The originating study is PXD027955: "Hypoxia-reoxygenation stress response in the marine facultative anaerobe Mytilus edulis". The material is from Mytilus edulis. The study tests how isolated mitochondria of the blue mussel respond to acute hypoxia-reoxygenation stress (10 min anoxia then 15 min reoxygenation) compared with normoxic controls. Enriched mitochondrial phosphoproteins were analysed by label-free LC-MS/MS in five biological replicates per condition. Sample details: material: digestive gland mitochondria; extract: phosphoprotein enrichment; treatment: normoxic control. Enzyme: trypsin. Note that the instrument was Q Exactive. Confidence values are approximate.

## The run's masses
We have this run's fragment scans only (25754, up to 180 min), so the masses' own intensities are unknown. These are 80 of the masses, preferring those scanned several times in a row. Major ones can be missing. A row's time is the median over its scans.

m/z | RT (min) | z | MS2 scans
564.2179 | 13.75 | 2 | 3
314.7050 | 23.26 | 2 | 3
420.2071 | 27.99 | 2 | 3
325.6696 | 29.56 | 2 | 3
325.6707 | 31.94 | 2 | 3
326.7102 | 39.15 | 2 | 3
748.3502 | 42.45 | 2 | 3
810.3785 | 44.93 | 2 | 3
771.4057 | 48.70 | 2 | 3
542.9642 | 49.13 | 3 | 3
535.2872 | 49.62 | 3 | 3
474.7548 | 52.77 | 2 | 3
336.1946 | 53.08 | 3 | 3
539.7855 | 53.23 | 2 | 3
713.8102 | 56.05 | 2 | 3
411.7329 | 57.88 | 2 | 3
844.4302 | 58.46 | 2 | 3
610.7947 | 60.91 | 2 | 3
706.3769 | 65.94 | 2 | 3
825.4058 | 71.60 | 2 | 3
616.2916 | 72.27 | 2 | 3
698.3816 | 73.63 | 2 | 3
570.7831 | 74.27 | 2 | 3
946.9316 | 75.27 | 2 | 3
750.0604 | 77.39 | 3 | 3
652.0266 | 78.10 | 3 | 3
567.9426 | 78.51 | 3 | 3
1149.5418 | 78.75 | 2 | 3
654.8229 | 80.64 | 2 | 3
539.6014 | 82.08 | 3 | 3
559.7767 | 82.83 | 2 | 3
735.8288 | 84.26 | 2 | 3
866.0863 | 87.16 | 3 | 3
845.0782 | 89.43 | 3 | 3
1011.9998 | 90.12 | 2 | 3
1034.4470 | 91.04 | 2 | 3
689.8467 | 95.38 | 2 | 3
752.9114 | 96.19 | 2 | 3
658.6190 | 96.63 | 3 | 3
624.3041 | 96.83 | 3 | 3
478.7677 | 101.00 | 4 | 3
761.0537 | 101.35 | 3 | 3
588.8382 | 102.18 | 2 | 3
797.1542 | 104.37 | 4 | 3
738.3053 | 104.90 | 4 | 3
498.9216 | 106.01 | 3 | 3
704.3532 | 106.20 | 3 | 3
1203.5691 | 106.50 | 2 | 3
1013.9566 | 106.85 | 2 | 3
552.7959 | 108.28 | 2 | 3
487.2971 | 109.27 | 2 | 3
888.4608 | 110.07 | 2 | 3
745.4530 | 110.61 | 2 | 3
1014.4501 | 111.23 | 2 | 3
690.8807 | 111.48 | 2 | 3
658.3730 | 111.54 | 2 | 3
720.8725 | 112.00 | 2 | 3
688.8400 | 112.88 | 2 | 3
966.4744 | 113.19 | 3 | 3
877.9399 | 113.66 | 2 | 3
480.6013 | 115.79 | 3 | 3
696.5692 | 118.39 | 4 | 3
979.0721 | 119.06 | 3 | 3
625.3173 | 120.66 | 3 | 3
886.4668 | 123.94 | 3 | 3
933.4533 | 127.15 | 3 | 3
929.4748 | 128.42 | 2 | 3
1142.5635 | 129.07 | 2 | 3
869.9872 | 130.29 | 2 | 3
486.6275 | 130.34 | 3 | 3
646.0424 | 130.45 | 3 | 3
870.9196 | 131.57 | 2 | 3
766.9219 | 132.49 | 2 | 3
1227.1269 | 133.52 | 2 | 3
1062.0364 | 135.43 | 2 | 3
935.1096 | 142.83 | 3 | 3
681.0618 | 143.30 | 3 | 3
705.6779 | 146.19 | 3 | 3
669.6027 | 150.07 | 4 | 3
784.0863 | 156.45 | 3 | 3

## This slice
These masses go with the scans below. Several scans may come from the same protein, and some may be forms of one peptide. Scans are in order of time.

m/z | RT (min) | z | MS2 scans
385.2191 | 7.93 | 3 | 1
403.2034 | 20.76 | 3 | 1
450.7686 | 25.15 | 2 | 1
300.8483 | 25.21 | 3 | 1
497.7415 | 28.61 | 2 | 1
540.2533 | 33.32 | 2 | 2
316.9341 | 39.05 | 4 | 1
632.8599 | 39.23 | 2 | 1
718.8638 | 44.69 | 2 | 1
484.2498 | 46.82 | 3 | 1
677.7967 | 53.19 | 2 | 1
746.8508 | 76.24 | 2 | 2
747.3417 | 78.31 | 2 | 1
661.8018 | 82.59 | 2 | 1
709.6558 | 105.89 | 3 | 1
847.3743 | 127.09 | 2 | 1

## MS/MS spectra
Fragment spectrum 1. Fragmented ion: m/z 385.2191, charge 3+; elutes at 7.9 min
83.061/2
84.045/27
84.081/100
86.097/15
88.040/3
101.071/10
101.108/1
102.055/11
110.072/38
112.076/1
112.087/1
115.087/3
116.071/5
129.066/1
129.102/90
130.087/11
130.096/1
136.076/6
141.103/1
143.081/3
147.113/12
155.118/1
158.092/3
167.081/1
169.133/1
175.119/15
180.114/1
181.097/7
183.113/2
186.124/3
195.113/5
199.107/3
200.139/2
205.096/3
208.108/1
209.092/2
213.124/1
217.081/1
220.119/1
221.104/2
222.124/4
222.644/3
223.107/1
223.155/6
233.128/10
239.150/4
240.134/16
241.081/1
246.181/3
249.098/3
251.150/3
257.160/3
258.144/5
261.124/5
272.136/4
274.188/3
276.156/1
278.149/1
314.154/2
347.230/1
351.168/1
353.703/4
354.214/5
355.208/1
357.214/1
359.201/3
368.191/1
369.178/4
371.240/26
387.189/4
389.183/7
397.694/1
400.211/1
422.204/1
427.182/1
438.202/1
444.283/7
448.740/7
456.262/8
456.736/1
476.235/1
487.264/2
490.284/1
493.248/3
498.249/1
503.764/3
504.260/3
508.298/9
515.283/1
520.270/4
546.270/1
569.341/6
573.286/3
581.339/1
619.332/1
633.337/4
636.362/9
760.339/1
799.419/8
Fragment assignments: 84.045 Imm-Q-NH3; 84.081 Imm-K-NH3; 101.071 Imm-Q; 101.108 a1+; 110.072 Imm-H; 112.087 Imm-R-NH3; 136.076 Imm-Y; 158.092 y1-NH3+; 175.119 y1+; 186.124 y3++; 239.150 b2-H2O+; 240.134 b2-NH3+; 257.160 b2+; 274.188 y2+; 354.214 b3+; 371.240 y3+; 389.183 QPY internal; 400.211 y6++; 448.740 y7++; 504.260 y8-NH3++; 508.298 y4+; 619.332 y5-NH3+; 636.362 y5+; 799.419 y6+
ID: KQPYQHPVR via the M+1 peak
Match confidence: fairly high, 90%

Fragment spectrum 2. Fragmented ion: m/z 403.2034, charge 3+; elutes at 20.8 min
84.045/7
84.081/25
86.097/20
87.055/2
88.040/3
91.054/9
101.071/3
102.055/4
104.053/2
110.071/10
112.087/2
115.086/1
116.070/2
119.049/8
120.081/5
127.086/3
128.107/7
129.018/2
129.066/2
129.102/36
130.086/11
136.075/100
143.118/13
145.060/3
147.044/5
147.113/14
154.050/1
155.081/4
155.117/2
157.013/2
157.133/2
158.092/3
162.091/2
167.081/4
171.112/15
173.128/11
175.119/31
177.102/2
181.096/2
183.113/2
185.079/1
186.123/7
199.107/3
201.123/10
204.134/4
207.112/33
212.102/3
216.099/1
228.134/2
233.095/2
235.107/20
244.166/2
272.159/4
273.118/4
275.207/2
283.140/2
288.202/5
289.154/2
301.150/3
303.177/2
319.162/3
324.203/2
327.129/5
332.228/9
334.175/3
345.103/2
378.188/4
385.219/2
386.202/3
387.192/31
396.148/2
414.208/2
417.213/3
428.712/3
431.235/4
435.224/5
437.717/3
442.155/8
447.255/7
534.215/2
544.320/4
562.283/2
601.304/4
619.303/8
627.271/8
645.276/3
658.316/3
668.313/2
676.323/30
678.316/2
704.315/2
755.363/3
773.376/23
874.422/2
Fragment assignments: 84.081 Imm-K-NH3; 88.040 Imm-D; 127.086 PG-CO internal; 129.102 y1-H2O+; 130.086 y1-NH3+; 136.075 Imm-Y; 143.118 AV-CO internal; 147.113 y1+; 155.081 PG internal; 171.112 AV internal; 173.128 VT-CO internal; 181.096 TP-H2O internal; 183.113 VT-H2O internal; 186.123 GK internal; 199.107 TP internal; 201.123 VT internal; 207.112 a2+; 212.102 PGG internal; 235.107 b2+; 272.159 AVT internal; 275.207 y2+; 301.150 y6-H2O++; 327.129 PGGD internal; 332.228 y3+; 334.175 b3+; 345.103 GGDD internal; 378.188 y8-H2O++; 387.192 y8++; 417.213 b4-H2O+; 428.712 y9-H2O++; 435.224 b4+; 437.717 y9++; 442.155 PGGDD internal; 447.255 y4+; 562.283 y5+; 619.303 y6+; 658.316 y7-H2O+; 676.323 y7+; 755.363 y8-H2O+; 773.376 y8+; 874.422 y9+
ID: YAVTPGGDDGKK
Match confidence: high, 99%

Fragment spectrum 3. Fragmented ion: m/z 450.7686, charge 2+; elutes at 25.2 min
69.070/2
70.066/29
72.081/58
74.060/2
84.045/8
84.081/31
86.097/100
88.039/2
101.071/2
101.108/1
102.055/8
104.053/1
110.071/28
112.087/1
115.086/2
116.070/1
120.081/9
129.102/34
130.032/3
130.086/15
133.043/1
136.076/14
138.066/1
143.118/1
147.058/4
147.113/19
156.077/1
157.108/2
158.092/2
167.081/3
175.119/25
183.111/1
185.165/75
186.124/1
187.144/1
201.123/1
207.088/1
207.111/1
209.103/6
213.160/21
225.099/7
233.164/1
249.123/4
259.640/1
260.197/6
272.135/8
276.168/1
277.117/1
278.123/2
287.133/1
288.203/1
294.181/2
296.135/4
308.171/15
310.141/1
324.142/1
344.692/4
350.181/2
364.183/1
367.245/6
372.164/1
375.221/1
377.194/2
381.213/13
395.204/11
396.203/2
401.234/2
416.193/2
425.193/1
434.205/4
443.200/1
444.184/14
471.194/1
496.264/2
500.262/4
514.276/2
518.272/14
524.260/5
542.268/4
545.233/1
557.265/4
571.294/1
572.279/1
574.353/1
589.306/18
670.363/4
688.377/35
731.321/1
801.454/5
Fragment assignments: 72.081 Imm-V; 84.081 Imm-K-NH3; 86.097 Imm-L/I; 101.108 Imm-K; 110.071 Imm-H; 120.081 Imm-F; 129.102 y1-H2O+; 130.086 y1-NH3+; 147.113 y1+; 185.165 a2+; 207.088 HS-H2O internal; 209.103 AH internal; 213.160 b2+; 225.099 HS internal; 259.640 y4++; 276.168 y2-H2O+; 278.123 AHS-H2O internal; 294.181 y2+; 296.135 AHS internal; 308.171 VAH internal; 344.692 y6++; 364.183 y3-NH3+; 372.164 HSF internal; 381.213 y3+; 395.204 VAHS internal; 401.234 y7++; 443.200 AHSF internal; 500.262 y4-H2O+; 518.272 y4+; 571.294 y5-H2O+; 572.279 y5-NH3+; 589.306 y5+; 670.363 y6-H2O+; 688.377 y6+; 801.454 y7+
ID: VIVAHSFK
Match confidence: high, 99%

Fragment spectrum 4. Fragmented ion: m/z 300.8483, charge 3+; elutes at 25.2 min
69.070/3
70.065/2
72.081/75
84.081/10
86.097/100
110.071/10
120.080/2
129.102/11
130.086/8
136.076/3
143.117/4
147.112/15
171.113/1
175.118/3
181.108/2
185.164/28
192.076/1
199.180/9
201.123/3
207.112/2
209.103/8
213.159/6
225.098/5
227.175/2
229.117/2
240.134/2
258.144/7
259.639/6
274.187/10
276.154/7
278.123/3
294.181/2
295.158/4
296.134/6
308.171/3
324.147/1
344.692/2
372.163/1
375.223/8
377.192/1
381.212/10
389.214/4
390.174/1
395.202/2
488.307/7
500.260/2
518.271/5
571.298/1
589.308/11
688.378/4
The same neutral mass as scan 3, in a different charge state and at about the same time. Shared peaks include scan 3's y1+, y2+, y3+, y4+, y4++, y5+, y6+ and y6++.
Fragment assignments: 72.081 Imm-V; 84.081 Imm-K-NH3; 86.097 Imm-L/I; 110.071 Imm-H; 120.080 Imm-F; 129.102 y1-H2O+; 130.086 y1-NH3+; 143.117 VA-CO internal; 147.112 y1+; 171.113 VA internal; 181.108 AH-CO internal; 185.164 a2+; 209.103 AH internal; 213.159 b2+; 225.098 HS internal; 259.639 y4++; 278.123 AHS-H2O internal; 294.181 y2+; 295.158 y5++; 296.134 AHS internal; 308.171 VAH internal; 344.692 y6++; 372.163 HSF internal; 381.212 y3+; 395.202 VAHS internal; 500.260 y4-H2O+; 518.271 y4+; 571.298 y5-H2O+; 589.308 y5+; 688.378 y6+
ID: VIVAHSFK
Match confidence: high, 99%

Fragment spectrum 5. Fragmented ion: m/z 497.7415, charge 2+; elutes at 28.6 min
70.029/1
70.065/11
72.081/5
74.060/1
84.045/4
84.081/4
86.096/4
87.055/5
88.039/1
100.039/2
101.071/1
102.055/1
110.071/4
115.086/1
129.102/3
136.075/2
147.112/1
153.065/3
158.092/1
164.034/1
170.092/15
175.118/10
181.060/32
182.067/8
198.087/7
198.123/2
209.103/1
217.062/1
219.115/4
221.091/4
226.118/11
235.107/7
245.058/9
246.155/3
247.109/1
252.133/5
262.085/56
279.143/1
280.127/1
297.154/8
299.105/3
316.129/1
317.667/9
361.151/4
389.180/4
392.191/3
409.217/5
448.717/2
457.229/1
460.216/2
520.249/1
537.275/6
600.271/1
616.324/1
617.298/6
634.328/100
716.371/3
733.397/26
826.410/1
Fragment assignments: 70.065 Imm-P; 72.081 Imm-V; 84.045 Imm-Q-NH3; 87.055 a1+; 101.071 Imm-Q; 136.075 Imm-Y; 158.092 y1-NH3+; 175.118 y1+; 198.087 b2-CH4SO+; 198.123 PQ-CO internal; 219.115 M(ox)V-CO internal; 226.118 PQ internal; 235.107 YA internal; 245.058 b2-NH3+; 246.155 y2+; 247.109 M(ox)V internal; 262.085 b2+; 297.154 b3-CH4SO+; 317.667 y5++; 361.151 b3+; 389.180 PQY internal; 392.191 y3-NH3+; 409.217 y3+; 460.216 PQYA internal; 520.249 y4-NH3+; 537.275 y4+; 617.298 y5-NH3+; 634.328 y5+; 716.371 y6-NH3+; 733.397 y6+
ID: NM(ox)VPQYAR
Match confidence: high, 99%

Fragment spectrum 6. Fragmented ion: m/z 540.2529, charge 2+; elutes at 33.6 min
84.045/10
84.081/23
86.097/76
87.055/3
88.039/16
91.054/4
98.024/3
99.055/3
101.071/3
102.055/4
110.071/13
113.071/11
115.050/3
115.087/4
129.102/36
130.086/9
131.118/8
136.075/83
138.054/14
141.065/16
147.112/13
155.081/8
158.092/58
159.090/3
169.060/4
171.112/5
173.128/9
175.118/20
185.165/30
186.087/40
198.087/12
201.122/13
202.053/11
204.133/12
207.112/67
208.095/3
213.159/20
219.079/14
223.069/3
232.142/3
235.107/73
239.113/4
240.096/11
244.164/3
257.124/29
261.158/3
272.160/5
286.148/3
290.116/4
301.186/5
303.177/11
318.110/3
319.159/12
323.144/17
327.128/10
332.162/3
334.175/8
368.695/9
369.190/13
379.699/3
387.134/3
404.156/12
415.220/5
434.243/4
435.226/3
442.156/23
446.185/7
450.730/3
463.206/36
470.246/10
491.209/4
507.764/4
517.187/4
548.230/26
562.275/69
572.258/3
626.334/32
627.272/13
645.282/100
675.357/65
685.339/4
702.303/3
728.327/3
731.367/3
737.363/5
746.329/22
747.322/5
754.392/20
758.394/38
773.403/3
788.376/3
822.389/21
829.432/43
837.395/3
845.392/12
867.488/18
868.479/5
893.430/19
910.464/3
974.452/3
Against scan 2, this peptide measures about 128.10 Da lighter. Shared peaks include scan 2's b2+, b3+, b4+ and y1+. Moved by the same mass: that scan's y3+ to 204.133 (y2+ here), y4+ to 319.159 (y3+ here), y6+ to 491.209 (y5+ here), y7+ to 548.230 (y6+ here), y8+ to 645.282 (y7+ here).
Fragment assignments: 84.081 Imm-K-NH3; 88.039 Imm-D; 129.102 y1-H2O+; 130.086 y1-NH3+; 136.075 Imm-Y; 147.112 y1+; 204.133 y2+; 207.112 a2+; 235.107 b2+; 272.160 AVT internal; 319.159 y3+; 323.144 y7++; 327.128 PGGD internal; 334.175 b3+; 435.226 b4+; 442.156 PGGDD internal; 491.209 y5+; 548.230 y6+; 627.272 y7-H2O+; 645.282 y7+; 728.327 y8-H2O+; 746.329 y8+; 845.392 y9+
ID: YAVTPGGDDGK
Match confidence: high, 99%

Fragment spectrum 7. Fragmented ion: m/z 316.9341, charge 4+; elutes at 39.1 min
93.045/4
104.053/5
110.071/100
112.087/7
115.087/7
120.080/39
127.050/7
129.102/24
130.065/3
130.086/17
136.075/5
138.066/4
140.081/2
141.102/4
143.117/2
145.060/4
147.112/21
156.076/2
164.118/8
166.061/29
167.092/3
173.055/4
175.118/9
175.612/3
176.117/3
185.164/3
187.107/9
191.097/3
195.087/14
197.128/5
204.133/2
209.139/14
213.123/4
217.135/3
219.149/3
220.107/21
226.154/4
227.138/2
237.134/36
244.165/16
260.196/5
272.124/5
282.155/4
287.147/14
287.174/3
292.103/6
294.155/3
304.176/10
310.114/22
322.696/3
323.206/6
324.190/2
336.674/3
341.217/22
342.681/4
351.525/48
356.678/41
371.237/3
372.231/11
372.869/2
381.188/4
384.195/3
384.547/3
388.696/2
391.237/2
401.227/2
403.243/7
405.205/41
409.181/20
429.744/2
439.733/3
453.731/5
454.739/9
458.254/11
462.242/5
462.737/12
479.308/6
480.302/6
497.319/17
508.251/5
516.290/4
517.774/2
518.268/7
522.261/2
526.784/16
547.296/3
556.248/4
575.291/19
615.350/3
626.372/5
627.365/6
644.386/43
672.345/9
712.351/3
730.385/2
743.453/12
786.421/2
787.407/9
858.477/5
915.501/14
Fragment assignments: 110.071 Imm-H; 112.087 Imm-R-NH3; 120.080 Imm-F; 129.102 y1-H2O+; 130.086 y1-NH3+; 145.060 GD-CO internal; 147.112 y1+; 167.092 HG-CO internal; 173.055 GD internal; 175.612 b3++; 185.164 a2+; 195.087 HG internal; 209.139 VH-CO internal; 226.154 y2-H2O+; 227.138 y2-NH3+; 237.134 VH internal; 244.165 y2+; 272.124 GDV internal; 294.155 VHG internal; 304.176 FR internal; 310.114 HGD internal; 322.696 y5++; 323.206 y3-H2O+; 324.190 y3-NH3+; 341.217 y3+; 351.525 y9+++; 372.231 y6++; 384.547 y10+++; 401.227 FRP internal; 403.243 VFR internal; 409.181 VHGD internal; 429.744 y7++; 458.254 y8++; 479.308 y4-H2O+; 497.319 y4+; 517.774 y9-H2O++; 518.268 y9-NH3++; 522.261 b5+; 526.784 y9++; 627.365 y5-NH3+; 644.386 y5+; 743.453 y6+; 858.477 y7+; 915.501 y8+
ID: LVHGDVFRPPK
Match confidence: high, 99%

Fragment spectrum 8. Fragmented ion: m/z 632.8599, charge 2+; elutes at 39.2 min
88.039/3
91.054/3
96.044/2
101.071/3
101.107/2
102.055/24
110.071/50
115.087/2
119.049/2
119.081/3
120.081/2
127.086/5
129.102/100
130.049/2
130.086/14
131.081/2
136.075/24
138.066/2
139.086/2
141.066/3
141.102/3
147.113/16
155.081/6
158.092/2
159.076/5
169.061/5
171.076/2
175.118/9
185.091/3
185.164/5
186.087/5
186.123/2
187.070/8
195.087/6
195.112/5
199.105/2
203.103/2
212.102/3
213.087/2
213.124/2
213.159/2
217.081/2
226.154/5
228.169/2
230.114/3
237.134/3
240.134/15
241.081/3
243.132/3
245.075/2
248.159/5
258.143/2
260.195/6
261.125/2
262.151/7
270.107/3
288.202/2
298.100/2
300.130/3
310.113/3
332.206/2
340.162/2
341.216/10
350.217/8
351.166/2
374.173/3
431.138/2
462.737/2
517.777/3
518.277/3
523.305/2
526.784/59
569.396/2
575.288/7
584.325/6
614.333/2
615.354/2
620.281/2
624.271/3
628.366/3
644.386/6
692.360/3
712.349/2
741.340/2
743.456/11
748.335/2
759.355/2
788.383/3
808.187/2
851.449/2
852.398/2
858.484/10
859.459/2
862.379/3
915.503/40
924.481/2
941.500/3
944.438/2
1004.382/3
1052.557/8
Same neutral mass as scan 7, at another charge and at about the same time. The peaks in common include that scan's y1+, y3+, y5+, y6+, y7+, y8+ and y9++.
Fragment assignments: 88.039 Imm-D; 101.107 Imm-K; 110.071 Imm-H; 120.081 Imm-F; 129.102 y1-H2O+; 130.086 y1-NH3+; 147.113 y1+; 185.164 a2+; 213.159 b2+; 226.154 y2-H2O+; 310.113 HGD internal; 332.206 b3-H2O+; 341.216 y3+; 350.217 b3+; 517.777 y9-H2O++; 518.277 y9-NH3++; 526.784 y9++; 644.386 y5+; 743.456 y6+; 858.484 y7+; 915.503 y8+; 1052.557 y9+
ID: LVHGDVFRPPK
Match confidence: high, 99%

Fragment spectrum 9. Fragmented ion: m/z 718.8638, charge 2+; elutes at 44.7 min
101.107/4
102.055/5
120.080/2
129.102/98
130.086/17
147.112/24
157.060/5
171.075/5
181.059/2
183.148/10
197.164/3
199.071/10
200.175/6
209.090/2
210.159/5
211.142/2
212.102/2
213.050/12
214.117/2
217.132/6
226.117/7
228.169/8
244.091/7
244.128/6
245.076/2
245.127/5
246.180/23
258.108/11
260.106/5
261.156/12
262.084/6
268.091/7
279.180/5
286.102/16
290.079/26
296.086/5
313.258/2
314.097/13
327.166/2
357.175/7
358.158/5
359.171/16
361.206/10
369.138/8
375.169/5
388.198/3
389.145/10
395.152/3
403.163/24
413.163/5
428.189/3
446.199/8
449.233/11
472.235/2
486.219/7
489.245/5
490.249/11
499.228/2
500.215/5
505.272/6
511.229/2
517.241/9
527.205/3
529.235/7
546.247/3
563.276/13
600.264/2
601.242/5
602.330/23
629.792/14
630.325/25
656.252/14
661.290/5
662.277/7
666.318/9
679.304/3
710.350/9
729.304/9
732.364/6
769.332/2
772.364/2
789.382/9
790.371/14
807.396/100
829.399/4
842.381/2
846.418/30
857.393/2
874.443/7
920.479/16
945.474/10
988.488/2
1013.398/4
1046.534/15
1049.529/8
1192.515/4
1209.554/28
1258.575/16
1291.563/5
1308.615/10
Fragment assignments: 101.107 a1+; 102.055 Imm-E; 120.080 Imm-F; 129.102 y1-H2O+; 130.086 y1-NH3+; 147.112 y1+; 200.175 a2+; 210.159 b2-H2O+; 211.142 b2-NH3+; 228.169 b2+; 244.128 y2-NH3+; 261.156 y2+; 359.171 PFN internal; 388.198 b3+; 389.145 VC(cam)E internal; 403.163 C(cam)EI internal; 446.199 PFNS internal; 449.233 y4+; 489.245 a4+; 499.228 b4-H2O+; 500.215 b4-NH3+; 517.241 b4+; 546.247 y5-NH3+; 563.276 y5+; 602.330 a5+; 630.325 b5+; 661.290 PFNSTN internal; 710.350 y6+; 789.382 y7-H2O+; 790.371 y7-NH3+; 807.396 y7+; 874.443 b7+; 920.479 y8+; 988.488 b8+; 1049.529 y9+; 1192.515 y10-NH3+; 1209.554 y10+; 1308.615 y11+
ID: KVC(cam)EIPFNSTNK
Match confidence: high, 99%

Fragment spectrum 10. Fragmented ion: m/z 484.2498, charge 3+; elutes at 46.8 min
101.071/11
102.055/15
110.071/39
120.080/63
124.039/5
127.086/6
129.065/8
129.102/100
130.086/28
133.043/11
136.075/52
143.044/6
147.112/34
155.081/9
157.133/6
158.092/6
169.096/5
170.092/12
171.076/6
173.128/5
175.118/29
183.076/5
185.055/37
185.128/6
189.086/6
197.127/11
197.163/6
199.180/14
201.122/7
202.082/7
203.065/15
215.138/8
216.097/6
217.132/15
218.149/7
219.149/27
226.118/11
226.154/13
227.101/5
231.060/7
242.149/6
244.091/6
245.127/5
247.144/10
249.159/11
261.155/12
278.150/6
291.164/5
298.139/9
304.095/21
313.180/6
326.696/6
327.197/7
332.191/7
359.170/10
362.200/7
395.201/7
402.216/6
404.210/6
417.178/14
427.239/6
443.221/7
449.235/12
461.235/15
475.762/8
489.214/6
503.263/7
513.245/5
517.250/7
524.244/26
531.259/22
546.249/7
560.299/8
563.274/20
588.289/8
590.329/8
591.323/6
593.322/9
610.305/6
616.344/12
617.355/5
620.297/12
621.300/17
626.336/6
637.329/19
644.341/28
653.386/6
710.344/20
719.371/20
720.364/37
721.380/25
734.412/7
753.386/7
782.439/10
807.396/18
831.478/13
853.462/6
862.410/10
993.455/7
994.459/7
Against scan 9, this peptide measures about 14.01 Da heavier. Recurring here: that scan's y1+, y2+, y4+, y5+, y6+ and y7+. Moved by the same mass: scan 9's b3+ to 402.216, b4+ to 531.259, b5+ to 644.341.
Fragment assignments: 102.055 Imm-E; 120.080 Imm-F; 129.102 y1-H2O+; 130.086 y1-NH3+; 147.112 y1+; 261.155 y2+; 359.170 PFN internal; 362.200 y3+; 395.201 y7-H2O++; 402.216 b3+; 417.178 C(pam)EI internal; 449.235 y4+; 503.263 a4+; 513.245 b4-H2O+; 531.259 b4+; 546.249 y5-NH3+; 563.274 y5+; 616.344 a5+; 626.336 b5-H2O+; 644.341 b5+; 710.344 y6+; 807.396 y7+
ID: KVC(pam)EIPFNSTNK
Match confidence: medium, 70%

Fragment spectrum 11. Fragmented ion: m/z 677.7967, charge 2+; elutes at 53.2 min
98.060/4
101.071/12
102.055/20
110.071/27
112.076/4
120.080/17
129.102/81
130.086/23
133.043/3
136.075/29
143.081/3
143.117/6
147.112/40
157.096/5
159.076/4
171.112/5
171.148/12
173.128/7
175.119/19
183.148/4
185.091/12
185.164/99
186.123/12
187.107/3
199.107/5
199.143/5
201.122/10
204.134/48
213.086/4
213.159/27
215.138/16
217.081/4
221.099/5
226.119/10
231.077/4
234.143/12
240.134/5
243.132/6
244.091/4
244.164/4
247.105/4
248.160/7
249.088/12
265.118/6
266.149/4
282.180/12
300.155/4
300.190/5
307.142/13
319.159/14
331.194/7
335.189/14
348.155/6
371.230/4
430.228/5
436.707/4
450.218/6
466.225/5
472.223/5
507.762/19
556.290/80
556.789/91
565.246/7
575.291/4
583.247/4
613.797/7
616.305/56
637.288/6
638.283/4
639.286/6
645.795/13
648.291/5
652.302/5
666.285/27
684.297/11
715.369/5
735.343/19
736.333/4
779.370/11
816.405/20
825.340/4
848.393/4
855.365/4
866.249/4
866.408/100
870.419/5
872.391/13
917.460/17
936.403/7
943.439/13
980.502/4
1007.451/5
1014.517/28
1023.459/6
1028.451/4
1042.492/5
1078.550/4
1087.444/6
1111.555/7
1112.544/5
Fragment assignments: 110.071 Imm-H; 120.080 Imm-F; 129.102 y1-H2O+; 130.086 y1-NH3+; 147.112 y1+; 185.091 b2-CH4SO+; 186.123 y2-H2O+; 187.107 y2-NH3+; 204.134 y2+; 221.099 a2+; 231.077 b2-H2O+; 249.088 b2+; 319.159 y3+; 348.155 b3+; 466.225 y4+; 639.286 b6-CH4SO+; 645.795 p-CH4SO++; 652.302 y5+; 735.343 y6-CH4SO+; 936.403 y7+; 943.439 y8-CH4SO+; 1007.451 y8+
ID: M(ox)TVAHM(ox)WFDGK
Match confidence: high, 99%

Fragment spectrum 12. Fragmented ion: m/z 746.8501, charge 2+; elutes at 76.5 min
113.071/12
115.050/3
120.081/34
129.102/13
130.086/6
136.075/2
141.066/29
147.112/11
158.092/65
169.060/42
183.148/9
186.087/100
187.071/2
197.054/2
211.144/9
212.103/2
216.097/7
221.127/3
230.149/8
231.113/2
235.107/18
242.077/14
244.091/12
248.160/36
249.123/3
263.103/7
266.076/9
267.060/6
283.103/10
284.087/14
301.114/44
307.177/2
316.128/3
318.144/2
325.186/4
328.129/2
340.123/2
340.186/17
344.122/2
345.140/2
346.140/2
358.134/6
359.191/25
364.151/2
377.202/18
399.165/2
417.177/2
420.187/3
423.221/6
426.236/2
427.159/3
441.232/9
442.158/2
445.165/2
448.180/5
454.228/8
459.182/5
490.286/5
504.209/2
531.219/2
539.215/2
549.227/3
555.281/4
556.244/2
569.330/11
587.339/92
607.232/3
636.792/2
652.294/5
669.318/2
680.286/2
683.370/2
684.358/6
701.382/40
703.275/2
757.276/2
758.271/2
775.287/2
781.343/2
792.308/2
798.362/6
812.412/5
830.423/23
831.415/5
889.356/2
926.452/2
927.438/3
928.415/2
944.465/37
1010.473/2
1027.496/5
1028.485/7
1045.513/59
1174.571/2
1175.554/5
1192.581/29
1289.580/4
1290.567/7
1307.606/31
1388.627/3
Fragment assignments: 120.081 Imm-F; 129.102 y1-H2O+; 130.086 y1-NH3+; 147.112 y1+; 158.092 a2+; 169.060 b2-NH3+; 183.148 PL-CO internal; 186.087 b2+; 187.071 AD internal; 211.144 PL internal; 212.103 NP internal; 216.097 TN internal; 221.127 FT-CO internal; 230.149 y2-H2O+; 231.113 FT-H2O internal; 235.107 DF-CO internal; 244.091 NE internal; 248.160 y2+; 249.123 FT internal; 263.103 DF internal; 283.103 b3-H2O+; 284.087 b3-NH3+; 301.114 b3+; 325.186 NPL internal; 340.123 NEN-H2O internal; 340.186 PLE internal; 345.140 TNE internal; 346.140 DFT-H2O internal; 358.134 NEN internal; 359.191 y3-H2O+; 364.151 DFT internal; 377.202 y3+; 420.187 a4+; 441.232 PLET internal; 448.180 b4+; 454.228 ENPL internal; 459.182 TNEN internal; 490.286 y4+; 531.219 b5-H2O+; 549.227 b5+; 569.330 y5-H2O+; 587.339 y5+; 683.370 y6-H2O+; 684.358 y6-NH3+; 701.382 y6+; 775.287 b7-NH3+; 792.308 b7+; 812.412 y7-H2O+; 830.423 y7+; 926.452 y8-H2O+; 927.438 y8-NH3+; 944.465 y8+; 1027.496 y9-H2O+; 1028.485 y9-NH3+; 1045.513 y9+; 1174.571 y10-H2O+; 1175.554 y10-NH3+; 1192.581 y10+; 1307.606 y11+
ID: NADFTNENPLETK
Match confidence: high, 99%

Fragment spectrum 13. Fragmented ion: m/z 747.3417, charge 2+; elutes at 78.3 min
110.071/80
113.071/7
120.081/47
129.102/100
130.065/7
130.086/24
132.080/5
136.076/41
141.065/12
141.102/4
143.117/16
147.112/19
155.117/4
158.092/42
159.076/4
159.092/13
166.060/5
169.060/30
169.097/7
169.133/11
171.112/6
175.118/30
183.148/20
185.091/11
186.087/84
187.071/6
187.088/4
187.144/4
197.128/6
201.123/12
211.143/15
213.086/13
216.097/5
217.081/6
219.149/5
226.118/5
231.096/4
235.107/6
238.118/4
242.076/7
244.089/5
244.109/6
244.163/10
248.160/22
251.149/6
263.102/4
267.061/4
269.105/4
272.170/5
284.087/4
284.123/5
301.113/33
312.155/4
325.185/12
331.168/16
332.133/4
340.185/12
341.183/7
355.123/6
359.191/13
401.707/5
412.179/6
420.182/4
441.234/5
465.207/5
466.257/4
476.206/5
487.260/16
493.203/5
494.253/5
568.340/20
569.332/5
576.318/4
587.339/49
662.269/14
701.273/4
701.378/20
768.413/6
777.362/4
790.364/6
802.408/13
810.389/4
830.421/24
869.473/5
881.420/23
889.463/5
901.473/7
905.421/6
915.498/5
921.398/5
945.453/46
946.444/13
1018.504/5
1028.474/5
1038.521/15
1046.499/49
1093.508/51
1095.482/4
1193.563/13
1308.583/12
Compared with scan 12, this peptide measures about 0.98 Da heavier. The peaks in common include scan 12's b2+, b3+, y1+, y2+, y5+, y6+ and y7+. Shifted by that mass: that scan's y8+ to 945.453, y9+ to 1046.499, y10+ to 1193.563, y11+ to 1308.583.
Fragment assignments: 120.081 Imm-F; 129.102 y1-H2O+; 130.086 y1-NH3+; 147.112 y1+; 158.092 a2+; 169.060 b2-NH3+; 186.087 b2+; 187.088 b2+ M+1; 248.160 y2+; 284.087 b3-NH3+; 301.113 b3+; 325.185 NPL internal; 340.185 PLE internal; 359.191 y3-H2O+; 441.234 PLET internal; 569.332 y5-H2O+; 587.339 y5+; 701.378 y6+; 830.421 y7+; 945.453 y8+; 1028.474 y9-H2O+; 1046.499 y9+; 1193.563 y10+; 1308.583 y11+
ID: NADFTN(deam)ENPLETK
Match confidence: high, 99%

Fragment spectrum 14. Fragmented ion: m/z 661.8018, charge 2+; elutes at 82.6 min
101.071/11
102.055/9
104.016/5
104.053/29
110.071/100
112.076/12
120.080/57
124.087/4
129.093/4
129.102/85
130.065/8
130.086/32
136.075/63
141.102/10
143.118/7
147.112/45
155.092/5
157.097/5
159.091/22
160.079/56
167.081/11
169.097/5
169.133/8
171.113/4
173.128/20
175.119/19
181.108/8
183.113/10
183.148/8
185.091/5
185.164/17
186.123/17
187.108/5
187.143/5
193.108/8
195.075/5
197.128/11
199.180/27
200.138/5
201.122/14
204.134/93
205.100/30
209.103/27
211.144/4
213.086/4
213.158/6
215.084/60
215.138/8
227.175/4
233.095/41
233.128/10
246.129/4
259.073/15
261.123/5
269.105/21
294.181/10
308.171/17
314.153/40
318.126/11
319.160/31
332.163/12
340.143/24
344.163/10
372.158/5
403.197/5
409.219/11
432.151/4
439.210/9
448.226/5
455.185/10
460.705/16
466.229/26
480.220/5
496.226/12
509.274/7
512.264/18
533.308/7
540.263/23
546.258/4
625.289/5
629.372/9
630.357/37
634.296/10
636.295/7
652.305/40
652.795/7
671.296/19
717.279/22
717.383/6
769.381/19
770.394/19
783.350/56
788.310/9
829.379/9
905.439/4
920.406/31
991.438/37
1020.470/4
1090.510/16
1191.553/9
Relative to scan 11, this peptide measures about 31.99 Da lighter. Shared peaks include scan 11's y1+, y2+, y3+, y4+ and y5+.
Fragment assignments: 104.053 Imm-M; 110.071 Imm-H; 120.080 Imm-F; 129.102 y1-H2O+; 130.086 y1-NH3+; 143.118 VA-CO internal; 147.112 y1+; 159.091 Imm-W; 171.113 VA internal; 173.128 TV-CO internal; 181.108 AH-CO internal; 183.113 TV-H2O internal; 186.123 y2-H2O+; 187.108 y2-NH3+; 201.122 TV internal; 204.134 y2+; 205.100 a2+; 209.103 AH internal; 215.084 b2-H2O+; 233.095 b2+; 269.105 HM internal; 308.171 VAH internal; 314.153 b3-H2O+; 318.126 MW internal; 319.160 y3+; 332.163 b3+; 340.143 AHM internal; 403.197 b4+; 409.219 TVAH internal; 439.210 VAHM internal; 455.185 HMW internal; 460.705 y7++; 466.229 y4+; 496.226 y8++; 512.264 a5+; 540.263 b5+; 634.296 y5-H2O+; 652.305 y5+; 652.795 p-H2O++; 671.296 b6+; 783.350 y6+; 920.406 y7+; 991.438 y8+; 1090.510 y9+; 1191.553 y10+
ID: MTVAHMWFDGK
Match confidence: high, 99%

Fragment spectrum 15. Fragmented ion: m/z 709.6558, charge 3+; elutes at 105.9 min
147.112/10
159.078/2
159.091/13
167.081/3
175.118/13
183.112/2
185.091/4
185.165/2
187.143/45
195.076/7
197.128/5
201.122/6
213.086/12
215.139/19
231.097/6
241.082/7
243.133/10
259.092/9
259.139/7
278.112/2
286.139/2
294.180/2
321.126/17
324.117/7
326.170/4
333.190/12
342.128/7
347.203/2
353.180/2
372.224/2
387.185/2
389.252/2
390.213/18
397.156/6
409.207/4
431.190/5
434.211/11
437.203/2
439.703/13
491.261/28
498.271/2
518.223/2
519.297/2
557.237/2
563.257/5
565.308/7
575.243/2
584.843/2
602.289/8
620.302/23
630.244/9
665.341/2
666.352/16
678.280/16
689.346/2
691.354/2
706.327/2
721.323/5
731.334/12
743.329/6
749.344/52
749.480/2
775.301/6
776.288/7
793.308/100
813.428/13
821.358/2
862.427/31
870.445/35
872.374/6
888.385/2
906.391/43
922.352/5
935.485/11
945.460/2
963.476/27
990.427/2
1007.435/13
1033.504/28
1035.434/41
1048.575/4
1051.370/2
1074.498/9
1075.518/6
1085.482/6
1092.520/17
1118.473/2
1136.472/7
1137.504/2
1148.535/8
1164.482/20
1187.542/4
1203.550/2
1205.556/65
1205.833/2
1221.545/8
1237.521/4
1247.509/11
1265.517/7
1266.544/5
Fragment assignments: 147.112 y1+; 159.091 Imm-W; 187.143 TL-CO internal; 197.128 TL-H2O internal; 213.086 ET-H2O internal; 215.139 TL internal; 231.097 ET internal; 241.082 EE-H2O internal; 243.133 LE internal; 259.092 EE internal; 278.112 b2+; 333.190 y2+; 390.213 y3+; 397.156 b6++; 434.211 b3+; 491.261 y4+; 518.223 b8++; 563.257 b4+; 602.289 y5-H2O+; 620.302 y5+; 678.280 b5+; 731.334 y6-H2O+; 749.344 y6+; 775.301 b6-H2O+; 776.288 b6-NH3+; 793.308 b6+; 862.427 y7+; 888.385 b7-H2O+; 906.391 b7+; 945.460 y8-H2O+; 963.476 y8+; 1007.435 a8+; 1035.434 b8+; 1074.498 y9-H2O+; 1092.520 y9+; 1164.482 b9+; 1203.550 y10-H2O+; 1221.545 y10+; 1237.521 a10+; 1247.509 b10-H2O+; 1265.517 b10+
ID: YNREDDLEETLEETGWK
Match confidence: high, 99%

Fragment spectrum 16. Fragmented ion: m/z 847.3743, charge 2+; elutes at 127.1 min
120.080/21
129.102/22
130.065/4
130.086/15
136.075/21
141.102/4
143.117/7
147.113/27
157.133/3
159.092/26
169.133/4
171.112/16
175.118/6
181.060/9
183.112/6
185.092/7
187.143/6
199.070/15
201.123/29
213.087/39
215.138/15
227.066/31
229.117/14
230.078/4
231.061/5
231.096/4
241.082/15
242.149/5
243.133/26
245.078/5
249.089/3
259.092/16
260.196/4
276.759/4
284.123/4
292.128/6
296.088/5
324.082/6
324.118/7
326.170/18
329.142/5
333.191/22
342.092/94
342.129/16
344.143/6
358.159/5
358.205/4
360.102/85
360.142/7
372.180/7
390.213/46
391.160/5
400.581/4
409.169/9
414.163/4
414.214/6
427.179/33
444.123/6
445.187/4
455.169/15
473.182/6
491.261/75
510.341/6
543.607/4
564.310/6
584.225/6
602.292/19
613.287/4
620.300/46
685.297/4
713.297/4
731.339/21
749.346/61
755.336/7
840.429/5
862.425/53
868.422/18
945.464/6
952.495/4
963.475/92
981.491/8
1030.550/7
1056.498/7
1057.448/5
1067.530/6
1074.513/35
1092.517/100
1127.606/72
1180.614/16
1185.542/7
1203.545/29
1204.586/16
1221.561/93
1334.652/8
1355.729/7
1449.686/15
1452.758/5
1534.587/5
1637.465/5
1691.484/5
Relative to scan 15, this peptide measures about 433.21 Da lighter. Shared peaks include scan 15's y3+, y4+, y5+, y6+, y7+, y8+, y9+ and y10+. Shifted by that mass: scan 15's b6+ to 360.102 (b3+ here), b7+ to 473.182 (b4+ here).
Fragment assignments: 129.102 y1-H2O+; 130.086 y1-NH3+; 147.113 y1+; 159.092 Imm-W; 187.143 TL-CO internal; 201.123 DL-CO internal; 213.087 ET-H2O internal; 215.138 TL internal; 227.066 b2-H2O+; 229.117 DL internal; 231.061 DD internal; 231.096 ET internal; 241.082 EE-H2O internal; 243.133 LE internal; 245.078 b2+; 259.092 EE internal; 333.191 y2+; 342.092 b3-H2O+; 342.129 EET-H2O internal; 344.143 DDL internal; 358.159 DLE internal; 360.102 b3+; 360.142 EET internal; 390.213 y3+; 473.182 b4+; 491.261 y4+; 584.225 b5-H2O+; 602.292 y5-H2O+; 620.300 y5+; 731.339 y6-H2O+; 749.346 y6+; 862.425 y7+; 945.464 y8-H2O+; 963.475 y8+; 1074.513 y9-H2O+; 1092.517 y9+; 1203.545 y10-H2O+; 1221.561 y10+; 1334.652 y11+; 1449.686 y12+
ID: EDDLEETLEETGWK
Match confidence: high, 99%

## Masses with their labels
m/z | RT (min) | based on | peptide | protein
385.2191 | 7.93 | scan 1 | KQPYQHPVR via the M+1 peak | Transmembrane 9 superfamily member (A0A8S3Q2D0)
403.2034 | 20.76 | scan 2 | YAVTPGGDDGKK | Sodium/potassium-transporting ATPase subunit alpha (A0A8S3QQF6)
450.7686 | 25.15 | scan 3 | VIVAHSFK | Sodium/potassium-transporting ATPase subunit alpha (A0A8S3QQF6)
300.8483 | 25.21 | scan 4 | VIVAHSFK | Sodium/potassium-transporting ATPase subunit alpha (A0A8S3QQF6)
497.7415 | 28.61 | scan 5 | NM(ox)VPQYAR | Sodium/potassium-transporting ATPase subunit alpha (A0A8S3QQF6)
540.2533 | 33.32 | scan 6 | YAVTPGGDDGK | Sodium/potassium-transporting ATPase subunit alpha (A0A8S3QQF6)
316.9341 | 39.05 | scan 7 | LVHGDVFRPPK | Transmembrane 9 superfamily member (A0A8S3Q2D0)
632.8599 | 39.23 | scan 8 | LVHGDVFRPPK | Transmembrane 9 superfamily member (A0A8S3Q2D0)
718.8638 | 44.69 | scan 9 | KVC(cam)EIPFNSTNK | Sodium/potassium-transporting ATPase subunit alpha (A0A8S3QQF6)
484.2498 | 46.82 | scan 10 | KVC(pam)EIPFNSTNK (uncertain) | Sodium/potassium-transporting ATPase subunit alpha (A0A8S3QQF6), if the peptide is right
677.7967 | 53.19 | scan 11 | M(ox)TVAHM(ox)WFDGK | Sodium/potassium-transporting ATPase subunit alpha (A0A8S3QQF6)
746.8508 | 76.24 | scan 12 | NADFTNENPLETK | Sodium/potassium-transporting ATPase subunit alpha (A0A8S3QQF6)
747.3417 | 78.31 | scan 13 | NADFTN(deam)ENPLETK | Sodium/potassium-transporting ATPase subunit alpha (A0A8S3QQF6)
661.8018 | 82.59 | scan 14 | MTVAHMWFDGK | Sodium/potassium-transporting ATPase subunit alpha (A0A8S3QQF6)
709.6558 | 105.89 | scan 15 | YNREDDLEETLEETGWK | Transmembrane 9 superfamily member (A0A8S3Q2D0)
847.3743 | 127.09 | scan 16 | EDDLEETLEETGWK | Transmembrane 9 superfamily member (A0A8S3Q2D0)

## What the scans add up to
- Scans 1, 7, 8, 15 and 16: 4 peptides of Transmembrane 9 superfamily member (MEDL_4754, A0A8S3Q2D0). These scans cover residues 74-101 and 236-244 of its 404 residues.
- Scans 2, 3, 4, 5, 6, 9, 11, 12, 13 and 14: 7 peptides of Sodium/potassium-transporting ATPase subunit alpha (MEDL_12632, A0A8S3QQF6). These scans cover residues 20-31, 173-180, 215-222, 238-250, 396-406 and 486-497 of its 1033 residues. Scan 10 may belong here too.